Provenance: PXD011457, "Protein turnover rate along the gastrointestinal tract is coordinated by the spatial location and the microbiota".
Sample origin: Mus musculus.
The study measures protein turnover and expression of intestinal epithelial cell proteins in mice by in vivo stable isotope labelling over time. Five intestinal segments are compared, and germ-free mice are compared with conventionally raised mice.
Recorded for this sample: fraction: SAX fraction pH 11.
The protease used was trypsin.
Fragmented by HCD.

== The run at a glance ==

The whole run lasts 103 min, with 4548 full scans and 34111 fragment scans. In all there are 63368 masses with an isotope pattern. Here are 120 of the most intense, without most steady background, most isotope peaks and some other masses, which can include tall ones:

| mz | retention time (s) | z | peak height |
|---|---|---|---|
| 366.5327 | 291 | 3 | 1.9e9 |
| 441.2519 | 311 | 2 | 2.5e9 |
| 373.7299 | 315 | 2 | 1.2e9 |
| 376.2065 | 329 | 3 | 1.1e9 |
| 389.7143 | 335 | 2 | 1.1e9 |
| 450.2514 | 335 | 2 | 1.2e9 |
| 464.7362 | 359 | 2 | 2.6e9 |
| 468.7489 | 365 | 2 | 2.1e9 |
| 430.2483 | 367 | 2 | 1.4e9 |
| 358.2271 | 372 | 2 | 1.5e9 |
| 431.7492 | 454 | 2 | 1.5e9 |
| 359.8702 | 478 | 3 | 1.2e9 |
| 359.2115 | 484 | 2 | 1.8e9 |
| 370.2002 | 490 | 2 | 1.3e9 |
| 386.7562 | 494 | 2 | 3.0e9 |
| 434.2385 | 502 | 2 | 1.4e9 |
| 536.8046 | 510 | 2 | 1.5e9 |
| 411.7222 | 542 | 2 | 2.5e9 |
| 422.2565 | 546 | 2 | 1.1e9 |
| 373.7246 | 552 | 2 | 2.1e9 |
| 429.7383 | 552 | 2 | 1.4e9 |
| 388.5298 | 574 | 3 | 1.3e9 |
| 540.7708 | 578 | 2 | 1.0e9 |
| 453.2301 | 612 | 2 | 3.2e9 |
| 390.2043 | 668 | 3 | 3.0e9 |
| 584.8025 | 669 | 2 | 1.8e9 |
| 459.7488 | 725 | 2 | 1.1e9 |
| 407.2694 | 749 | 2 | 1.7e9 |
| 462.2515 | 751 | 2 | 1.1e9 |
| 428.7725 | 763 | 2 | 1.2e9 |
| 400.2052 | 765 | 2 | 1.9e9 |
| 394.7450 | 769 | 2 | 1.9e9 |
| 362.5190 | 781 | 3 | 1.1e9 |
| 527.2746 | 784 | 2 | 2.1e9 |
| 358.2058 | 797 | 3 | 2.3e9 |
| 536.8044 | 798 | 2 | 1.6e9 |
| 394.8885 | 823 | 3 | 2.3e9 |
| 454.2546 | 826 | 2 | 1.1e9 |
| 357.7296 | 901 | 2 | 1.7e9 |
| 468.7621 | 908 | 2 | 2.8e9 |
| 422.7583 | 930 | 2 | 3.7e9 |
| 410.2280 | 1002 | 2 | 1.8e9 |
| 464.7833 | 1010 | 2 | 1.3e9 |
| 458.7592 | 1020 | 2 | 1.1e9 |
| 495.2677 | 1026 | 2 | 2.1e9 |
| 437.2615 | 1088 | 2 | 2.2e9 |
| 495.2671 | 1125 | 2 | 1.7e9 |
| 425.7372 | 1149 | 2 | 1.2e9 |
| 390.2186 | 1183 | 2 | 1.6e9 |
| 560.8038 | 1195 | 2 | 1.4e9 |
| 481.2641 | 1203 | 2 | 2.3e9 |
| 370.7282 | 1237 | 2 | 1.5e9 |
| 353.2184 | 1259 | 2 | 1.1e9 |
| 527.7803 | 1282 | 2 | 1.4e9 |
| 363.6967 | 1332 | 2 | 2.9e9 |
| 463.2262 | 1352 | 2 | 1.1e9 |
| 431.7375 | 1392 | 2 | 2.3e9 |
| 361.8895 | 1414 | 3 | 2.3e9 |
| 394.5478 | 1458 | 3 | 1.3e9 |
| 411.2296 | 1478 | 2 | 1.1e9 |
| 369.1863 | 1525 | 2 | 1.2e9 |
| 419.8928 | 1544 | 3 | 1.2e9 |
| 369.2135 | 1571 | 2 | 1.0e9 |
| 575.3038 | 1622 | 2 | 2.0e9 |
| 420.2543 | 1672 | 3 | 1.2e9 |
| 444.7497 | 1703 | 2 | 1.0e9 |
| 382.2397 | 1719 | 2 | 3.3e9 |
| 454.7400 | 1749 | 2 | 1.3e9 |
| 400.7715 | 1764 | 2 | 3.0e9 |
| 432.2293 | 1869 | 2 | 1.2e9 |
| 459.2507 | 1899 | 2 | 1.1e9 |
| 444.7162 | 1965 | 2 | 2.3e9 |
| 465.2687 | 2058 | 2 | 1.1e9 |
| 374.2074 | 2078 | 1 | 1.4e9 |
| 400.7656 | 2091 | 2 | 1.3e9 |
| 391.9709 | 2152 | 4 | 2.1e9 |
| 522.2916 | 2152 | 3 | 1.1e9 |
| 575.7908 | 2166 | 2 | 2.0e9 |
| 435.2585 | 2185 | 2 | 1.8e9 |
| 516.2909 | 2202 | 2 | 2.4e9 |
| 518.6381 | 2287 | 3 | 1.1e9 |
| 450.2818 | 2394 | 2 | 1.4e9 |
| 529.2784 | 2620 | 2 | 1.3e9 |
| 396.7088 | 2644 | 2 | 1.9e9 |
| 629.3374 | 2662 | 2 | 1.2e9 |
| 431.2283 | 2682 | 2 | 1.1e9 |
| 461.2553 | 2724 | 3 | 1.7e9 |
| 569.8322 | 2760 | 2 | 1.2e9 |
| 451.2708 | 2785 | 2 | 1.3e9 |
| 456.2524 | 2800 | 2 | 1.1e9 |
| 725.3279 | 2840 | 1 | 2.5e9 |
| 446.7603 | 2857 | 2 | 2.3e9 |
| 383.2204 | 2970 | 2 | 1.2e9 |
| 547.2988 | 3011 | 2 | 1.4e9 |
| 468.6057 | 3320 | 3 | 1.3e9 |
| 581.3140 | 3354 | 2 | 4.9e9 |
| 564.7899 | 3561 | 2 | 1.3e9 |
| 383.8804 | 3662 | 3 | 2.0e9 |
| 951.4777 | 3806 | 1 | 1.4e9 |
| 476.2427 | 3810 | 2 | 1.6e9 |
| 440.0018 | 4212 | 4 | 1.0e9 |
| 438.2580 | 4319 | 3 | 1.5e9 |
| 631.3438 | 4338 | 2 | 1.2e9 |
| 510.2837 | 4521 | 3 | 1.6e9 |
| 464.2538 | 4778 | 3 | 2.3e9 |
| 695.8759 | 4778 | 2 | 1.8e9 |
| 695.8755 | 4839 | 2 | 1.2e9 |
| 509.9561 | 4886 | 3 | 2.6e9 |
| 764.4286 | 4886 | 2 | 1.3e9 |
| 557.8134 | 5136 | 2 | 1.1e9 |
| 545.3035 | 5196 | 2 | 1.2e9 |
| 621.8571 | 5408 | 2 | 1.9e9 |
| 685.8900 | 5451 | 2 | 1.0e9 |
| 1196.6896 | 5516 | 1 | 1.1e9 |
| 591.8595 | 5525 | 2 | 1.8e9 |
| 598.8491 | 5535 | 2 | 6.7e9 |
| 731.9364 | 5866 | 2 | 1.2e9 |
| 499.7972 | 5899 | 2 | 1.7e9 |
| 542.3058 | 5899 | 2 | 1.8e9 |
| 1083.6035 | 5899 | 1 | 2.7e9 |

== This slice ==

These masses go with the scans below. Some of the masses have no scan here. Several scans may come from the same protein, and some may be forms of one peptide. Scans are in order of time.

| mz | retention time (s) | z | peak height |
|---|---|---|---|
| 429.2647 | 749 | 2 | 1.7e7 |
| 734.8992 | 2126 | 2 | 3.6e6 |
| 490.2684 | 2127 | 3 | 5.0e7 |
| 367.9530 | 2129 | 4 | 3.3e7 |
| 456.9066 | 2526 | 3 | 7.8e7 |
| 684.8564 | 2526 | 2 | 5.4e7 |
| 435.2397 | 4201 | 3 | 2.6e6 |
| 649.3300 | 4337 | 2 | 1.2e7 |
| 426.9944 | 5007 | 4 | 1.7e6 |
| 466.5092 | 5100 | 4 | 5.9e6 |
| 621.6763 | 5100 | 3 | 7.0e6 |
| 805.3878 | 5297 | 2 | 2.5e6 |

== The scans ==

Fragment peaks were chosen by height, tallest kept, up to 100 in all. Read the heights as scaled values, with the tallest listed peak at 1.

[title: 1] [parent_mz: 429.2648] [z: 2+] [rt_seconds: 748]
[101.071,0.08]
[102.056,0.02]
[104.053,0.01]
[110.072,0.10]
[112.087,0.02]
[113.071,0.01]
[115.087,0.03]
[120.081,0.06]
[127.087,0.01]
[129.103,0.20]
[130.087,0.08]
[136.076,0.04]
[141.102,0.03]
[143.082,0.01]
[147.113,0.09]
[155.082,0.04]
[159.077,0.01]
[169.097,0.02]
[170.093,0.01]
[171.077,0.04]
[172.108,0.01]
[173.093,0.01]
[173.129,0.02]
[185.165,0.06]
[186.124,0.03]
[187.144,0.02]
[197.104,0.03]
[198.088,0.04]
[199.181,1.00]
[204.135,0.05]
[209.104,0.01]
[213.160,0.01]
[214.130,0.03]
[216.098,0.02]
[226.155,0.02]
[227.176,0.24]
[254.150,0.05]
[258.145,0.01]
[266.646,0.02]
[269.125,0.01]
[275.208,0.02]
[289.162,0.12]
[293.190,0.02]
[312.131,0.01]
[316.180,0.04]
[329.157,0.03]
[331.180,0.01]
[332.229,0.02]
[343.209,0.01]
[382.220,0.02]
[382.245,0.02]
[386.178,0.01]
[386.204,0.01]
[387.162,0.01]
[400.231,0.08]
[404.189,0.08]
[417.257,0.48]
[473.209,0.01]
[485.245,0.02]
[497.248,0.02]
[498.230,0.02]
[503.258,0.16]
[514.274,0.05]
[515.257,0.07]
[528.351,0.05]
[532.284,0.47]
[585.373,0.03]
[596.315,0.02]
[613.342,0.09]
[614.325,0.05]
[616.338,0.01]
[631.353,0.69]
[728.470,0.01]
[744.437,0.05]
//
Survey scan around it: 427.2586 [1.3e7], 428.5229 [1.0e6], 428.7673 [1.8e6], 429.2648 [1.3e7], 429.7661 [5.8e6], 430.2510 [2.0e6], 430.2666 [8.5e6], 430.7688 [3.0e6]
Fragment ions:
Imm-R-NH3 112.087
y1-H2O 129.103
y1-NH3 130.087
y1 147.113
IV-CO internal 185.165
y2-H2O 186.124
a2 199.181
y2 204.135
IV internal 213.160
GR internal 214.130
b2 227.176
y5 2+ 266.646
y6 2+ 316.180
DGR internal 329.157
y3-NH3 343.209
DGRG internal 386.178
y4-NH3 400.231
y4 417.257
y5-H2O 514.274
y5-NH3 515.257
y5 532.284
y6-H2O 613.342
y6-NH3 614.325
y6 631.353
y7 744.437
Rank 1: LIVDGRGK
Confidence: 0.99
Alternatives: none

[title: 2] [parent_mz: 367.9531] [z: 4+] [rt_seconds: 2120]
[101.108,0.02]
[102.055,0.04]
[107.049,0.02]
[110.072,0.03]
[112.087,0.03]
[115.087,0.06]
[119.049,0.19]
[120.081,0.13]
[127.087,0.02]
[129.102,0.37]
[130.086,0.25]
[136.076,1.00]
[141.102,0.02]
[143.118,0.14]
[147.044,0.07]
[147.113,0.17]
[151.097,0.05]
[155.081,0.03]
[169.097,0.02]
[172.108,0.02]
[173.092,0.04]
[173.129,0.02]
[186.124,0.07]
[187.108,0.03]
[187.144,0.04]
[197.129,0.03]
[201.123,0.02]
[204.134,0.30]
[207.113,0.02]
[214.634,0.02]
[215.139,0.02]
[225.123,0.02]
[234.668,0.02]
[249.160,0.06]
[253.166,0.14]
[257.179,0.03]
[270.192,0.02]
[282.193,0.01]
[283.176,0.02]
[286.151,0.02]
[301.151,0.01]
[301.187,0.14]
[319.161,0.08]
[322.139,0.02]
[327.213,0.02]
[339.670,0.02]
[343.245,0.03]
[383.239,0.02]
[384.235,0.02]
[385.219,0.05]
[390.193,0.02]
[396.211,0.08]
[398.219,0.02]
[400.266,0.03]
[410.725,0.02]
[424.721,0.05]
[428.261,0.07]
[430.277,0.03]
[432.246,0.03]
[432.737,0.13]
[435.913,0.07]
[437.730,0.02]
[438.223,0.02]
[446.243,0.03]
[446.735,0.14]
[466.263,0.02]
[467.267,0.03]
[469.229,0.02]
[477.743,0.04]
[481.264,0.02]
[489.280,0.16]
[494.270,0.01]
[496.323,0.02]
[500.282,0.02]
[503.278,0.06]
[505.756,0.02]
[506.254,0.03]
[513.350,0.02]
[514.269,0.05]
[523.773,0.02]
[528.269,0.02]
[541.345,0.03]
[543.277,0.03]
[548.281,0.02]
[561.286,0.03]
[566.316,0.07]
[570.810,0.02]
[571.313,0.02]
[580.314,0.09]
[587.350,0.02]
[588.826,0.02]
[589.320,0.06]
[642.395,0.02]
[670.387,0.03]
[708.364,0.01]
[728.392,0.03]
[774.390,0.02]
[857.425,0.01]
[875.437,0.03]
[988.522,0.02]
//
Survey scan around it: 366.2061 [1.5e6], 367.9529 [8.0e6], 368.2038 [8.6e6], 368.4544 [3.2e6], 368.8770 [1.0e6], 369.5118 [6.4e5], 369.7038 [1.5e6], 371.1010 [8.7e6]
Fragment ions:
Imm-K 101.108
Imm-R-NH3 112.087
y1-H2O 129.102
y1-NH3 130.086
Imm-Y 136.076
y1 147.113
y3 2+ 151.097
y2-H2O 186.124
y2-NH3 187.108
y2 204.134
a2 249.160
y3-H2O 283.176
y3 301.187
LRD internal 385.219
y10 3+ 398.219
y11 3+ 435.913
b7-NH3 2+ 469.229
b7 2+ 477.743
b8 2+ 528.269
b4 548.281
Rank 1: YLRDYSRTIPGK
Confidence: 0.99
Alternatives: none

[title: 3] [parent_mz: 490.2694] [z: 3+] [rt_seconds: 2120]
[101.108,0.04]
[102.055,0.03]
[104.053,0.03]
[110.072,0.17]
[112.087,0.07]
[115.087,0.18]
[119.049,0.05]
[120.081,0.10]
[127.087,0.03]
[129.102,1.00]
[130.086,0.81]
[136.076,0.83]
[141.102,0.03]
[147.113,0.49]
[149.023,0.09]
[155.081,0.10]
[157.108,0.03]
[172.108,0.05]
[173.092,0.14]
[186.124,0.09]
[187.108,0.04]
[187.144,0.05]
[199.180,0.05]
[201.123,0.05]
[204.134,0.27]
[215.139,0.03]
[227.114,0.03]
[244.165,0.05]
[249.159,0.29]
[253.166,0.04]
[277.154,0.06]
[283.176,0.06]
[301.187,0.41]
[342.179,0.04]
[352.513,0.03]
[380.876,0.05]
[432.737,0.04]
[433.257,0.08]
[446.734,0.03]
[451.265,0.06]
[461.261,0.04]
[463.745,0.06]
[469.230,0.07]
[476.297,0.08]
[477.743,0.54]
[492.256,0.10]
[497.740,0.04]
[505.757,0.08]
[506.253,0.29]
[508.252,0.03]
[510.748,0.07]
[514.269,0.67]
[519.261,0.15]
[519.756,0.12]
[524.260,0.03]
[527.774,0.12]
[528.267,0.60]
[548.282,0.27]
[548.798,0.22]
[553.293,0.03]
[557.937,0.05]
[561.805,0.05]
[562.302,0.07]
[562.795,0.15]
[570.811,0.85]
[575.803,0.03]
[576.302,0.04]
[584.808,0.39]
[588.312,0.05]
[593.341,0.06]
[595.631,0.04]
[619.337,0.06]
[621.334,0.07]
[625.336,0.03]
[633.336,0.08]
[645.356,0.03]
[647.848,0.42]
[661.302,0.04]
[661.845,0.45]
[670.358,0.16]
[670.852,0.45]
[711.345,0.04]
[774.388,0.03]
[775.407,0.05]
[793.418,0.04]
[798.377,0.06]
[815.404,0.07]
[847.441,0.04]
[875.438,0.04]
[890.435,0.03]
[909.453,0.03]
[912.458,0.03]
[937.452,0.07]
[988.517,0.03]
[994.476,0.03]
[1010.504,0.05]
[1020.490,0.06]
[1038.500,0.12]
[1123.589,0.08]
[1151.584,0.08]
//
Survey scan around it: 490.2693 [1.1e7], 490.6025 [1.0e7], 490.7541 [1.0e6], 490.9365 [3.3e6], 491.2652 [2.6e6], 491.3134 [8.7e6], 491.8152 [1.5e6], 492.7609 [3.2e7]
Same neutral mass as scan 2, at another charge and at about the same time. The peaks in common include scan 2's b4, b7 2+, b8 2+, y1, y2 and y3.
Fragment ions:
Imm-K 101.108
Imm-R-NH3 112.087
PG-CO internal 127.087
y1-H2O 129.102
y1-NH3 130.086
Imm-Y 136.076
y1 147.113
PG internal 155.081
y2-H2O 186.124
y2-NH3 187.108
TI-CO internal 187.144
y2 204.134
TI internal 215.139
a2 249.159
b2 277.154
y3-H2O 283.176
y3 301.187
b3 433.257
y8 2+ 461.261
b7-NH3 2+ 469.230
b7 2+ 477.743
YSRT internal 508.252
b8-H2O 2+ 519.261
b8-NH3 2+ 519.756
b8 2+ 528.267
b4 548.282
b9-H2O 2+ 575.803
b9-H2O 2+ 13C 576.302
b9 2+ 584.808
y10-NH3 2+ 588.312
b10 2+ 633.336
b11 2+ 661.845
b5 711.345
b6 798.377
b7-NH3 937.452
b8-NH3 1038.500
b9-NH3 1151.584
Rank 1: YLRDYSRTIPGK
Confidence: 0.99
Alternatives: none

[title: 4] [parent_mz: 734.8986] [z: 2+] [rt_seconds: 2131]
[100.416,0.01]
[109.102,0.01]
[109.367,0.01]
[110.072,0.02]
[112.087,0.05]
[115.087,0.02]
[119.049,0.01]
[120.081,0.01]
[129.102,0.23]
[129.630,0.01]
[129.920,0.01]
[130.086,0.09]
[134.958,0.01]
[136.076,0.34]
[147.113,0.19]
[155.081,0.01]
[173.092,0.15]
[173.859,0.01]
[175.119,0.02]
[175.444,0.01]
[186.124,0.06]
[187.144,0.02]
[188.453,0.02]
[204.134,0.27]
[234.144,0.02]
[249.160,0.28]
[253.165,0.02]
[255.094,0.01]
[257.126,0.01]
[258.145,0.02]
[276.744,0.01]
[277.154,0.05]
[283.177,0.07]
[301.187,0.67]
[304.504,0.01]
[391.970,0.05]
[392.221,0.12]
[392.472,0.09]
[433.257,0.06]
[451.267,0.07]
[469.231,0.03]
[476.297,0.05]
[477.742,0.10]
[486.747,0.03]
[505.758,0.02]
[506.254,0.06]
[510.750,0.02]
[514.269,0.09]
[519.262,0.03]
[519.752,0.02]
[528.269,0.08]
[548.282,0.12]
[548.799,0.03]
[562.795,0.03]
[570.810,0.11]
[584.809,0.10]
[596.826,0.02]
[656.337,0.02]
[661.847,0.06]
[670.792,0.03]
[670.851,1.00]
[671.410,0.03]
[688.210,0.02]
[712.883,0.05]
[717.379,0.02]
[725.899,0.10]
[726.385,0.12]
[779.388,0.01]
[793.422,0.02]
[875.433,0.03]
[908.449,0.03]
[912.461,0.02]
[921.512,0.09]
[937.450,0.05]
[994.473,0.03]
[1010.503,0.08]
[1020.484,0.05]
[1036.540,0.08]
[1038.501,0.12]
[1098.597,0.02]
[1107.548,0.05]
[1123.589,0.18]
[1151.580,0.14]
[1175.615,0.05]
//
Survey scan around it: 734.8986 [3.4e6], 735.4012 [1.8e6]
Same neutral mass as scan 2, in a different charge state and at about the same time. Recurring here: scan 2's b4, b7 2+, b8 2+, y1, y2 and y3.
Fragment ions:
Imm-R-NH3 112.087
y1-H2O 129.102
y1-NH3 130.086
Imm-Y 136.076
y1 147.113
PG internal 155.081
y2-H2O 186.124
y2 204.134
a2 249.160
b2 277.154
y3-H2O 283.177
y3 301.187
b3 433.257
b7-NH3 2+ 469.231
b7 2+ 477.742
b8-H2O 2+ 519.262
b8-NH3 2+ 519.752
b8 2+ 528.269
b4 548.282
b9 2+ 584.809
y10 2+ 596.826
b11 2+ 661.847
p-H2O 2+ 725.899
p-NH3 2+ 726.385
y8 921.512
b7-NH3 937.450
y9 1036.540
b8-NH3 1038.501
b9-NH3 1151.580
y10-NH3 1175.615
Rank 1: YLRDYSRTIPGK
Confidence: 0.99
Alternatives: none

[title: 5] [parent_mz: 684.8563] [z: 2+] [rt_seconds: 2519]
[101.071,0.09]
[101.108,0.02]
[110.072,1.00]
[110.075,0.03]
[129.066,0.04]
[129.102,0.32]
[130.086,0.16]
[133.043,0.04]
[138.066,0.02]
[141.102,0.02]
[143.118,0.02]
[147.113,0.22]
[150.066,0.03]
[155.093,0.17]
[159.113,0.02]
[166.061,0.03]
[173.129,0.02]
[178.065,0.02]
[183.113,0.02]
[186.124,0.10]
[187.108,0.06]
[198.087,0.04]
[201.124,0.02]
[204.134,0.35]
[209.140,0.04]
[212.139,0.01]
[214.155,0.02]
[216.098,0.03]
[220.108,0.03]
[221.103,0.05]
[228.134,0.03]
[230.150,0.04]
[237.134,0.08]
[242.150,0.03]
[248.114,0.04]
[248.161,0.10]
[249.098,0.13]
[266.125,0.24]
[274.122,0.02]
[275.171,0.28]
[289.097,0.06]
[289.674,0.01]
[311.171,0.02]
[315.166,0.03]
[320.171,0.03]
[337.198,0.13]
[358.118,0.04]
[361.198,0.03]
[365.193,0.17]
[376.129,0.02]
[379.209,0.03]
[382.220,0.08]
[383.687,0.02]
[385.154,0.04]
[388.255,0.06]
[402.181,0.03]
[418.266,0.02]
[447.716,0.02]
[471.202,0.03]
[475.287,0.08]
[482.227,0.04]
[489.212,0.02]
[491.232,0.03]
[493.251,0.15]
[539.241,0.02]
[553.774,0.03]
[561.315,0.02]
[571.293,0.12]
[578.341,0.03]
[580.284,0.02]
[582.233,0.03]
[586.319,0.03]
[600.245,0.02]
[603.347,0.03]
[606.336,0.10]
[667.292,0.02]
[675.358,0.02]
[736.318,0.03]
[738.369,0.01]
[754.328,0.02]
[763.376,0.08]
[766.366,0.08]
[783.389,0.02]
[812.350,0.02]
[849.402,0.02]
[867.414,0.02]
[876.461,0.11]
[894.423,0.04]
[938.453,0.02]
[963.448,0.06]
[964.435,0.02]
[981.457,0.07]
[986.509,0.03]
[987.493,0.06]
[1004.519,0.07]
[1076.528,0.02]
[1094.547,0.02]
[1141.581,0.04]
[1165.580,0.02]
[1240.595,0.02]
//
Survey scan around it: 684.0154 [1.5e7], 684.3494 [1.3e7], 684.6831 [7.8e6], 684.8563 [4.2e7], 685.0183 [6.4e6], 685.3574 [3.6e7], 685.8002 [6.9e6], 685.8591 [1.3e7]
Fragment ions:
a2 101.071
Imm-K 101.108
Imm-H 110.072
b2 129.066
y1-H2O 129.102
y1-NH3 130.086
Imm-C(cam) 133.043
y1 147.113
SL-CO internal 173.129
SL-H2O internal 183.113
y2-H2O 186.124
y2-NH3 187.108
QS-H2O internal 198.087
SL internal 201.124
y2 204.134
VH-CO internal 209.140
QL-CO internal 214.155
QS internal 216.098
b3 228.134
VH internal 237.134
QL internal 242.150
HQ internal 266.125
LC(cam) internal 274.122
y3 275.171
C(cam)Q internal 289.097
a4 337.198
C(cam)QS-H2O internal 358.118
b4 365.193
C(cam)QS internal 376.129
HQL internal 379.209
b7 2+ 383.687
y4 388.255
QLC(cam) internal 402.181
b8 2+ 447.716
y5 475.287
b9-H2O 2+ 482.227
LC(cam)QS internal 489.212
b9 2+ 491.232
b5 493.251
HQLC(cam) internal 539.241
y10 2+ 571.293
a6 578.341
y6-NH3 586.319
y6 603.347
b6 606.336
a7 738.369
y7 763.376
b7 766.366
y8 876.461
b8 894.423
b9-H2O 963.448
b9-NH3 964.435
b9 981.457
y9-H2O 986.509
y9-NH3 987.493
y9 1004.519
b10-H2O 1076.528
b10 1094.547
y10 1141.581
b11 1165.580
Rank 1: GAVHQLC(cam)QSLAGK
Confidence: 0.99
Alternatives: none

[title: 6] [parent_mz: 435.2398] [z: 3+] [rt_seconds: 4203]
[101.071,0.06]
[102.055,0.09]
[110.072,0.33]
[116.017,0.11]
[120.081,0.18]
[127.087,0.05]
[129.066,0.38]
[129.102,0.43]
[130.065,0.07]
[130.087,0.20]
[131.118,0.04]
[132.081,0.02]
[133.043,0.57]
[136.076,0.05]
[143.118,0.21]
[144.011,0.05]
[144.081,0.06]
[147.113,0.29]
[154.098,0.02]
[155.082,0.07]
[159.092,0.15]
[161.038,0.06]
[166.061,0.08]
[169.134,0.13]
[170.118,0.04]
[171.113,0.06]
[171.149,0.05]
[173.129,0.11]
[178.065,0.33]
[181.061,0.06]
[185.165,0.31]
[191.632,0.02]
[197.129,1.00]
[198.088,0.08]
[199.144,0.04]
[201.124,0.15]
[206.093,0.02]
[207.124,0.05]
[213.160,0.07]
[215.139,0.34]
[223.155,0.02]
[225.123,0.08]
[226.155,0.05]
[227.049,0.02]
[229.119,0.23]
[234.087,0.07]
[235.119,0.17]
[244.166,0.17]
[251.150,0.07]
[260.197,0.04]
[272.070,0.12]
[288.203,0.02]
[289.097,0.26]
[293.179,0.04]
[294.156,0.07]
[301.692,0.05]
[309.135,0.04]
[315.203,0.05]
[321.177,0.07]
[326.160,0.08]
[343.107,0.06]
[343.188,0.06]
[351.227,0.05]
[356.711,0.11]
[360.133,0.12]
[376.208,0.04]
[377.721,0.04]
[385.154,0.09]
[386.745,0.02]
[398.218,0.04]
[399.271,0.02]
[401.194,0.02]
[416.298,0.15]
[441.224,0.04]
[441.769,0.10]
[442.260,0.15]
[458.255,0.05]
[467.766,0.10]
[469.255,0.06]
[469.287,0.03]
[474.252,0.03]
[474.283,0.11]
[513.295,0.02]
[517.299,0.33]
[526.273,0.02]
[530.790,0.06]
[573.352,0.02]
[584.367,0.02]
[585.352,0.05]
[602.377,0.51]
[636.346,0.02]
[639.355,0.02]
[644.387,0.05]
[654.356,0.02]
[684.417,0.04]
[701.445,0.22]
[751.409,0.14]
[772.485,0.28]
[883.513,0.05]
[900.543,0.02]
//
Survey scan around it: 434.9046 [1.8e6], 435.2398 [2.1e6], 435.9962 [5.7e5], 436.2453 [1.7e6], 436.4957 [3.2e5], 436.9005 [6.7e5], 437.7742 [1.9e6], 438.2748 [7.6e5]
Fragment ions:
Imm-Q 101.071
a1 102.055
y1-H2O 129.102
y1-NH3 130.087
Imm-C(cam) 133.043
y1 147.113
Imm-W 159.092
a2 215.139
b2-H2O 225.123
y2 260.197
y4-NH3 2+ 293.179
y4 2+ 301.692
y5 2+ 351.227
C(cam)QA internal 360.133
b3-H2O 385.154
y6 2+ 386.745
y3-NH3 399.271
y3 416.298
y7-NH3 2+ 442.260
AVWR internal 513.295
y8 2+ 530.790
y4-H2O 584.367
y4-NH3 585.352
y4 602.377
y5-NH3 684.417
y5 701.445
y6 772.485
y7-NH3 883.513
y7 900.543
Rank 1: EIC(cam)QAVWRLK isolated at M+1
Confidence: 0.99
Alternatives: none

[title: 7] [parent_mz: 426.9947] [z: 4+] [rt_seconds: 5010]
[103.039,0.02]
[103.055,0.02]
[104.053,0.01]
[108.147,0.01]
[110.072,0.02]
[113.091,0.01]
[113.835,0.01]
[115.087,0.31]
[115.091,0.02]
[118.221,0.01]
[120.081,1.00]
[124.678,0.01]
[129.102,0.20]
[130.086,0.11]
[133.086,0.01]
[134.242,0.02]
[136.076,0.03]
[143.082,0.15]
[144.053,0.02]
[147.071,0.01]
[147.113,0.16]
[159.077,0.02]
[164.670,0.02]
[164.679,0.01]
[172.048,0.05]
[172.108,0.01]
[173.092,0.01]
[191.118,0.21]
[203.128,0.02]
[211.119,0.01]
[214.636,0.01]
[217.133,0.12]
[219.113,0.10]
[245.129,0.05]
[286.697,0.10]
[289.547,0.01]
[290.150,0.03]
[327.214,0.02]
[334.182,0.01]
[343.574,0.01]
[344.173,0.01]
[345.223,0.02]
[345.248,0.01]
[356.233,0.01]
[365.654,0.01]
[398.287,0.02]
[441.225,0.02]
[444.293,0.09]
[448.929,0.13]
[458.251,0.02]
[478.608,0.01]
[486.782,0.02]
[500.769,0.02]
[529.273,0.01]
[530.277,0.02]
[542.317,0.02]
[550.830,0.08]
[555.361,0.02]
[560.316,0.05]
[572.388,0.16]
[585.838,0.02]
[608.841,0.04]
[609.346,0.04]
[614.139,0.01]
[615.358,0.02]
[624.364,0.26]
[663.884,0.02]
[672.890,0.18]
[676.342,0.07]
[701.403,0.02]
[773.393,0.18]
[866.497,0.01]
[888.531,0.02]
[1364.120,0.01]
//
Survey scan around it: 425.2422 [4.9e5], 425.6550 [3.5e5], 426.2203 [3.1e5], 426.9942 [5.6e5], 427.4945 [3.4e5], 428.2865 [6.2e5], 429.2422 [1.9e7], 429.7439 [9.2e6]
Fragment ions:
a2 115.087
Imm-F 120.081
y1-H2O 129.102
y1-NH3 130.086
b2 143.082
y1 147.113
AF-CO internal 191.118
PF-CO internal 217.133
AF internal 219.113
PF internal 245.129
y5 2+ 286.697
b3 290.150
GRI internal 327.214
y3 345.248
y12 3+ 448.929
PFGR internal 458.251
b10-H2O 2+ 500.769
y10-NH3 2+ 542.317
y10 2+ 550.830
y5-NH3 555.361
y5 572.388
y11-H2O 2+ 615.358
y11 2+ 624.364
y12-H2O 2+ 663.884
y12 2+ 672.890
Rank 1: AAFAPFGRISDARVVK
Confidence: 0.99
Alternatives: none

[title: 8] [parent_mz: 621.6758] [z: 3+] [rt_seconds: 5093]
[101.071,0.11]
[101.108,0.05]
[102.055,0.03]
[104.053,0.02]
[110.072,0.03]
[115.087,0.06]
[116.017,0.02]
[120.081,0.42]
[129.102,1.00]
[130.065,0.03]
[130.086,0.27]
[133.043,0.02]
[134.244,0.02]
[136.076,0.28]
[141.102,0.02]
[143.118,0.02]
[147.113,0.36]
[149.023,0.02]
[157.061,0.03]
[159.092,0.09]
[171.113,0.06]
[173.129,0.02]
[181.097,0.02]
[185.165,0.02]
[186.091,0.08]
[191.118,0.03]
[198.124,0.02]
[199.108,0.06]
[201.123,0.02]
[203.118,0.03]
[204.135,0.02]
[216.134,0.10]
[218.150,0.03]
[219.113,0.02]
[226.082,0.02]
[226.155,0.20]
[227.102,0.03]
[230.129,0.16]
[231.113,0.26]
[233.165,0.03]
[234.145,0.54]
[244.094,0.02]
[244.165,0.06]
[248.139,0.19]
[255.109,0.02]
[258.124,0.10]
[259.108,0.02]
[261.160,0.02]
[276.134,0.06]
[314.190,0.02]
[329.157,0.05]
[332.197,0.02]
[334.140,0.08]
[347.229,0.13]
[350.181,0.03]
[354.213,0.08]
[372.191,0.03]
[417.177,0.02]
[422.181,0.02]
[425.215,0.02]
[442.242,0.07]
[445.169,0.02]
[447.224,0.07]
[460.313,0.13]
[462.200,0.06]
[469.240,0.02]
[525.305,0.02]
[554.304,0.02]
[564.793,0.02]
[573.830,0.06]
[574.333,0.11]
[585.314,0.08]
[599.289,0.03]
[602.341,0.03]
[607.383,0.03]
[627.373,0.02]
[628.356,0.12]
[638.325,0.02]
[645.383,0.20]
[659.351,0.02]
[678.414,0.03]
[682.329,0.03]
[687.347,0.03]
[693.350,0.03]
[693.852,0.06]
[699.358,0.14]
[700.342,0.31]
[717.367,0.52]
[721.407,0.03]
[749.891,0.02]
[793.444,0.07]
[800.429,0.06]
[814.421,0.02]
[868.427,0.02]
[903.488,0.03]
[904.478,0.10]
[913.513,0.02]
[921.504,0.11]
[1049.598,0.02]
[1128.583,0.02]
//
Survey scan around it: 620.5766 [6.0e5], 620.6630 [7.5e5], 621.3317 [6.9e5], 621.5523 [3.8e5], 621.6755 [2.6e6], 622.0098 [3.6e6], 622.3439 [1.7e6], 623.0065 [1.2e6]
Fragment ions:
a1 101.071
Imm-K 101.108
Imm-F 120.081
y1-H2O 129.102
y1-NH3 130.086
LG-CO internal 143.118
y1 147.113
LG internal 171.113
LS-CO internal 173.129
AF-CO internal 191.118
LS internal 201.123
y2-H2O 216.134
AF internal 219.113
PK internal 226.155
FL-CO internal 233.165
y2 234.145
QD internal 244.094
a2 248.139
b2-H2O 258.124
b2-NH3 259.108
FL internal 261.160
b2 276.134
GRD internal 329.157
AFL internal 332.197
DAF internal 334.140
y3 347.229
b6-H2O 2+ 350.181
PKQ internal 354.213
b3-NH3 372.191
LGRD internal 442.242
DAFL internal 447.224
y4 460.313
QDAF internal 462.200
DPKQ internal 469.240
y9 2+ 525.305
y10 2+ 573.830
b5-NH3 585.314
b5 602.341
y5 607.383
y6 678.414
PKQDAF internal 687.347
b12-H2O 2+ 693.350
b6-H2O 699.358
b6-NH3 700.342
b6 717.367
b13-H2O 2+ 749.891
y7 793.444
b7 814.421
y8-H2O 903.488
y8-NH3 904.478
y8 921.504
y9 1049.598
Rank 1: QFLGRDPKQDAFLLSK
Confidence: 0.99
Alternatives: none

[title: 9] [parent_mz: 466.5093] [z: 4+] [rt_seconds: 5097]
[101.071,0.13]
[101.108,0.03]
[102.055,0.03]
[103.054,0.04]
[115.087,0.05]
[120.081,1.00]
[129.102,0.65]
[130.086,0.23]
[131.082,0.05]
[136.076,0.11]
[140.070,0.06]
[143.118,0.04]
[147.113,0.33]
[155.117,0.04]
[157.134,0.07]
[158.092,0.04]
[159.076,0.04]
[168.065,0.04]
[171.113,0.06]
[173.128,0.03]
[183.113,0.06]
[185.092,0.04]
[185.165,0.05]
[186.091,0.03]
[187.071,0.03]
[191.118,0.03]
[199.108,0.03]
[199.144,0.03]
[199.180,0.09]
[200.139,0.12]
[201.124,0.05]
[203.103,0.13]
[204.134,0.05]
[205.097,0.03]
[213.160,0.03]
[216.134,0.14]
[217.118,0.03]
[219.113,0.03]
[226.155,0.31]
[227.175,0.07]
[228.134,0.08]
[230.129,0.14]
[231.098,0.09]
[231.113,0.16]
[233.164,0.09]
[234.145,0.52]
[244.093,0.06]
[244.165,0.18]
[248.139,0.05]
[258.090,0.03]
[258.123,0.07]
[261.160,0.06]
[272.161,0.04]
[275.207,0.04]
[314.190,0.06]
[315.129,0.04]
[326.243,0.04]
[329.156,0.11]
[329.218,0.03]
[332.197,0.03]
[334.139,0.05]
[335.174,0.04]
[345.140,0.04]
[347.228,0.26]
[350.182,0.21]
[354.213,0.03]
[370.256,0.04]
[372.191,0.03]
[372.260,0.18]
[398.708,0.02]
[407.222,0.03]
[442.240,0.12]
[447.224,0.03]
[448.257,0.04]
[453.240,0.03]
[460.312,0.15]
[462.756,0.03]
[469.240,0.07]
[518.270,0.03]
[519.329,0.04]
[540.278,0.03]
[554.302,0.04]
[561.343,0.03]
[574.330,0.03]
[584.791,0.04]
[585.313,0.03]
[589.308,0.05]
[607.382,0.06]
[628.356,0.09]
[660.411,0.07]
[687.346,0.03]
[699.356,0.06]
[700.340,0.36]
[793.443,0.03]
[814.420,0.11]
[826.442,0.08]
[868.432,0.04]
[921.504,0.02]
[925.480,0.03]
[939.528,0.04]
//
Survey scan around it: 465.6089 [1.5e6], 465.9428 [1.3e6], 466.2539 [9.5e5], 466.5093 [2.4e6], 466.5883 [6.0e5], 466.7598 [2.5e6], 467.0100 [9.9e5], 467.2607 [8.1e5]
The same neutral mass as scan 8, at another charge and at about the same time. The peaks in common include that scan's b7, y1, y2, y3, y4, y5, y7 and y8.
Fragment ions:
a1 101.071
Imm-K 101.108
Imm-F 120.081
y1-H2O 129.102
y1-NH3 130.086
LG-CO internal 143.118
y1 147.113
DA-CO internal 159.076
LG internal 171.113
LS-CO internal 173.128
LS-H2O internal 183.113
DA internal 187.071
AF-CO internal 191.118
LL-CO internal 199.180
LS internal 201.124
y2-H2O 216.134
y2-NH3 217.118
AF internal 219.113
PK internal 226.155
LL internal 227.175
FL-CO internal 233.164
y2 234.145
QD internal 244.093
a2 248.139
b2-H2O 258.123
FL internal 261.160
QDA internal 315.129
GRD internal 329.156
y3-H2O 329.218
AFL internal 332.197
DAF internal 334.139
y3 347.228
b6-H2O 2+ 350.182
PKQ internal 354.213
b3-NH3 372.191
b7-H2O 2+ 398.708
LGRD internal 442.240
DAFL internal 447.224
y4 460.312
b8-H2O 2+ 462.756
DPKQ internal 469.240
PKQDA internal 540.278
b10-NH3 2+ 584.791
b5-NH3 585.313
y5 607.382
y6-H2O 660.411
PKQDAF internal 687.346
b6-H2O 699.356
b6-NH3 700.340
y7 793.443
b7 814.420
y8 921.504
b8-NH3 925.480
Rank 1: QFLGRDPKQDAFLLSK
Confidence: 0.99
Alternatives: none
Likely co-fragmented peptide: TENLLGSYFPKK (3+, m/z 466.25): b2 231.098, y2 275.207, b3 345.140, y3 372.260, y4 519.329, y7 826.442, y8 939.528

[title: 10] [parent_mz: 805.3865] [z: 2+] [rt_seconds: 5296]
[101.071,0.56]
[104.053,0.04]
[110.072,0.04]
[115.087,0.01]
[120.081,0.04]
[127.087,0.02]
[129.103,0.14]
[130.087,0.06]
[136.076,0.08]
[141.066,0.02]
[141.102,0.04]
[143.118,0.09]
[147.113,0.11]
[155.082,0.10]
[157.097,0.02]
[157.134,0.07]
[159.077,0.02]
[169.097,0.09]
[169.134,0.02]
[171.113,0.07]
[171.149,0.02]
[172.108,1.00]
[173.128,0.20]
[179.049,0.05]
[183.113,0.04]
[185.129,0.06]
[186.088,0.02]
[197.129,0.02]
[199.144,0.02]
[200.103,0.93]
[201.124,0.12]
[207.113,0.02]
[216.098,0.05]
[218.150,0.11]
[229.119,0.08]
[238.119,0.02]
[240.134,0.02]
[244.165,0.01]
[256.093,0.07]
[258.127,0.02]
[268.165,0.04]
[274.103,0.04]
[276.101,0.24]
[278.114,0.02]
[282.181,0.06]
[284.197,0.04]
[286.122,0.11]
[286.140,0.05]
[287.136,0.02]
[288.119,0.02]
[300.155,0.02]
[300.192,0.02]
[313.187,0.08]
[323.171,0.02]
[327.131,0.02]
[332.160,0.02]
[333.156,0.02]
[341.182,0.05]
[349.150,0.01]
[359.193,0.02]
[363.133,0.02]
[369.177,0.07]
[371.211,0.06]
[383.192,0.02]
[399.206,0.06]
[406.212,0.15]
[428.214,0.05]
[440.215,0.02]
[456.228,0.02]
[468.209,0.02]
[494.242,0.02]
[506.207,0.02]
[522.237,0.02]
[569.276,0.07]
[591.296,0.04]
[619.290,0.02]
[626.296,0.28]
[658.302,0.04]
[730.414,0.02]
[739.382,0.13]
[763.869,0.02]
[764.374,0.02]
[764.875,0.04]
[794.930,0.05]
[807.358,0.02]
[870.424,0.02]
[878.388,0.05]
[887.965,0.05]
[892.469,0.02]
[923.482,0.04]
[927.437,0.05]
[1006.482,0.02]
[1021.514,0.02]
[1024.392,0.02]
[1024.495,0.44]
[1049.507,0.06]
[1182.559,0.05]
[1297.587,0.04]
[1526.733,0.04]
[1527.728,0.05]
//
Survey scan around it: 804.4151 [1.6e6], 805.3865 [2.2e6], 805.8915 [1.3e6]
Fragment ions:
a1 101.071
Imm-M 104.053
PG-CO internal 127.087
y1-H2O 129.103
y1-NH3 130.087
Imm-Y 136.076
GT-H2O internal 141.066
IG-CO internal 143.118
y1 147.113
PG internal 155.082
AL-CO internal 157.134
GT internal 159.077
IG internal 171.113
a2 172.108
AL internal 185.129
b2 200.103
y2-NH3 201.124
y2 218.150
LD internal 229.119
DGT-H2O internal 256.093
DGT internal 274.103
GYG internal 278.114
PGM internal 286.122
LDG internal 286.140
ALD internal 300.155
b3 313.187
y3-NH3 332.160
PGMI internal 399.206
y4 406.212
b4 428.214
PGMIG internal 456.228
y5 569.276
PGMIGY internal 619.290
y6 626.296
y7 739.382
y8 870.424
y9 927.437
y10 1024.495
y12 1182.559
y13 1297.587
Rank 1: (cam)-AALDGTPGMIGYGMAK
Confidence: 0.70
Alternatives: none

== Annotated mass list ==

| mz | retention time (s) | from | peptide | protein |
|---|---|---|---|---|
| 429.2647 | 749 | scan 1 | LIVDGRGK | Cct7 |
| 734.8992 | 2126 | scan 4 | YLRDYSRTIPGK | Cct7 |
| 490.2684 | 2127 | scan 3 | YLRDYSRTIPGK | Cct7 |
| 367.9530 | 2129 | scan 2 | YLRDYSRTIPGK | Cct7 |
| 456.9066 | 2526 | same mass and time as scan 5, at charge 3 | GAVHQLC(cam)QSLAGK | Qdpr |
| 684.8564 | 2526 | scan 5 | GAVHQLC(cam)QSLAGK | Qdpr |
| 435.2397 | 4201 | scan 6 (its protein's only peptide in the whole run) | EIC(cam)QAVWRLK isolated at M+1 | Heatr5a (rests on one peptide) |
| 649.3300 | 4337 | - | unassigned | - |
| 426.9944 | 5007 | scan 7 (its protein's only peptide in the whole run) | AAFAPFGRISDARVVK | Tia1 (rests on one peptide) |
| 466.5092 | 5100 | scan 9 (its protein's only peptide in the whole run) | QFLGRDPKQDAFLLSK | Thop1 (rests on one peptide) |
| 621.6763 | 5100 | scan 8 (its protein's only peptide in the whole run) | QFLGRDPKQDAFLLSK | Thop1 (rests on one peptide) |
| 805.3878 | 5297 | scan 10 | (cam)-AALDGTPGMIGYGMAK (uncertain) | Qdpr, if the peptide is right |

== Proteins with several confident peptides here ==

- Scans 1, 2, 3 and 4: 2 peptides of T-complex protein 1 subunit eta (Cct7, P80313). These scans cover residues 48-55 and 419-430 of its 544 residues.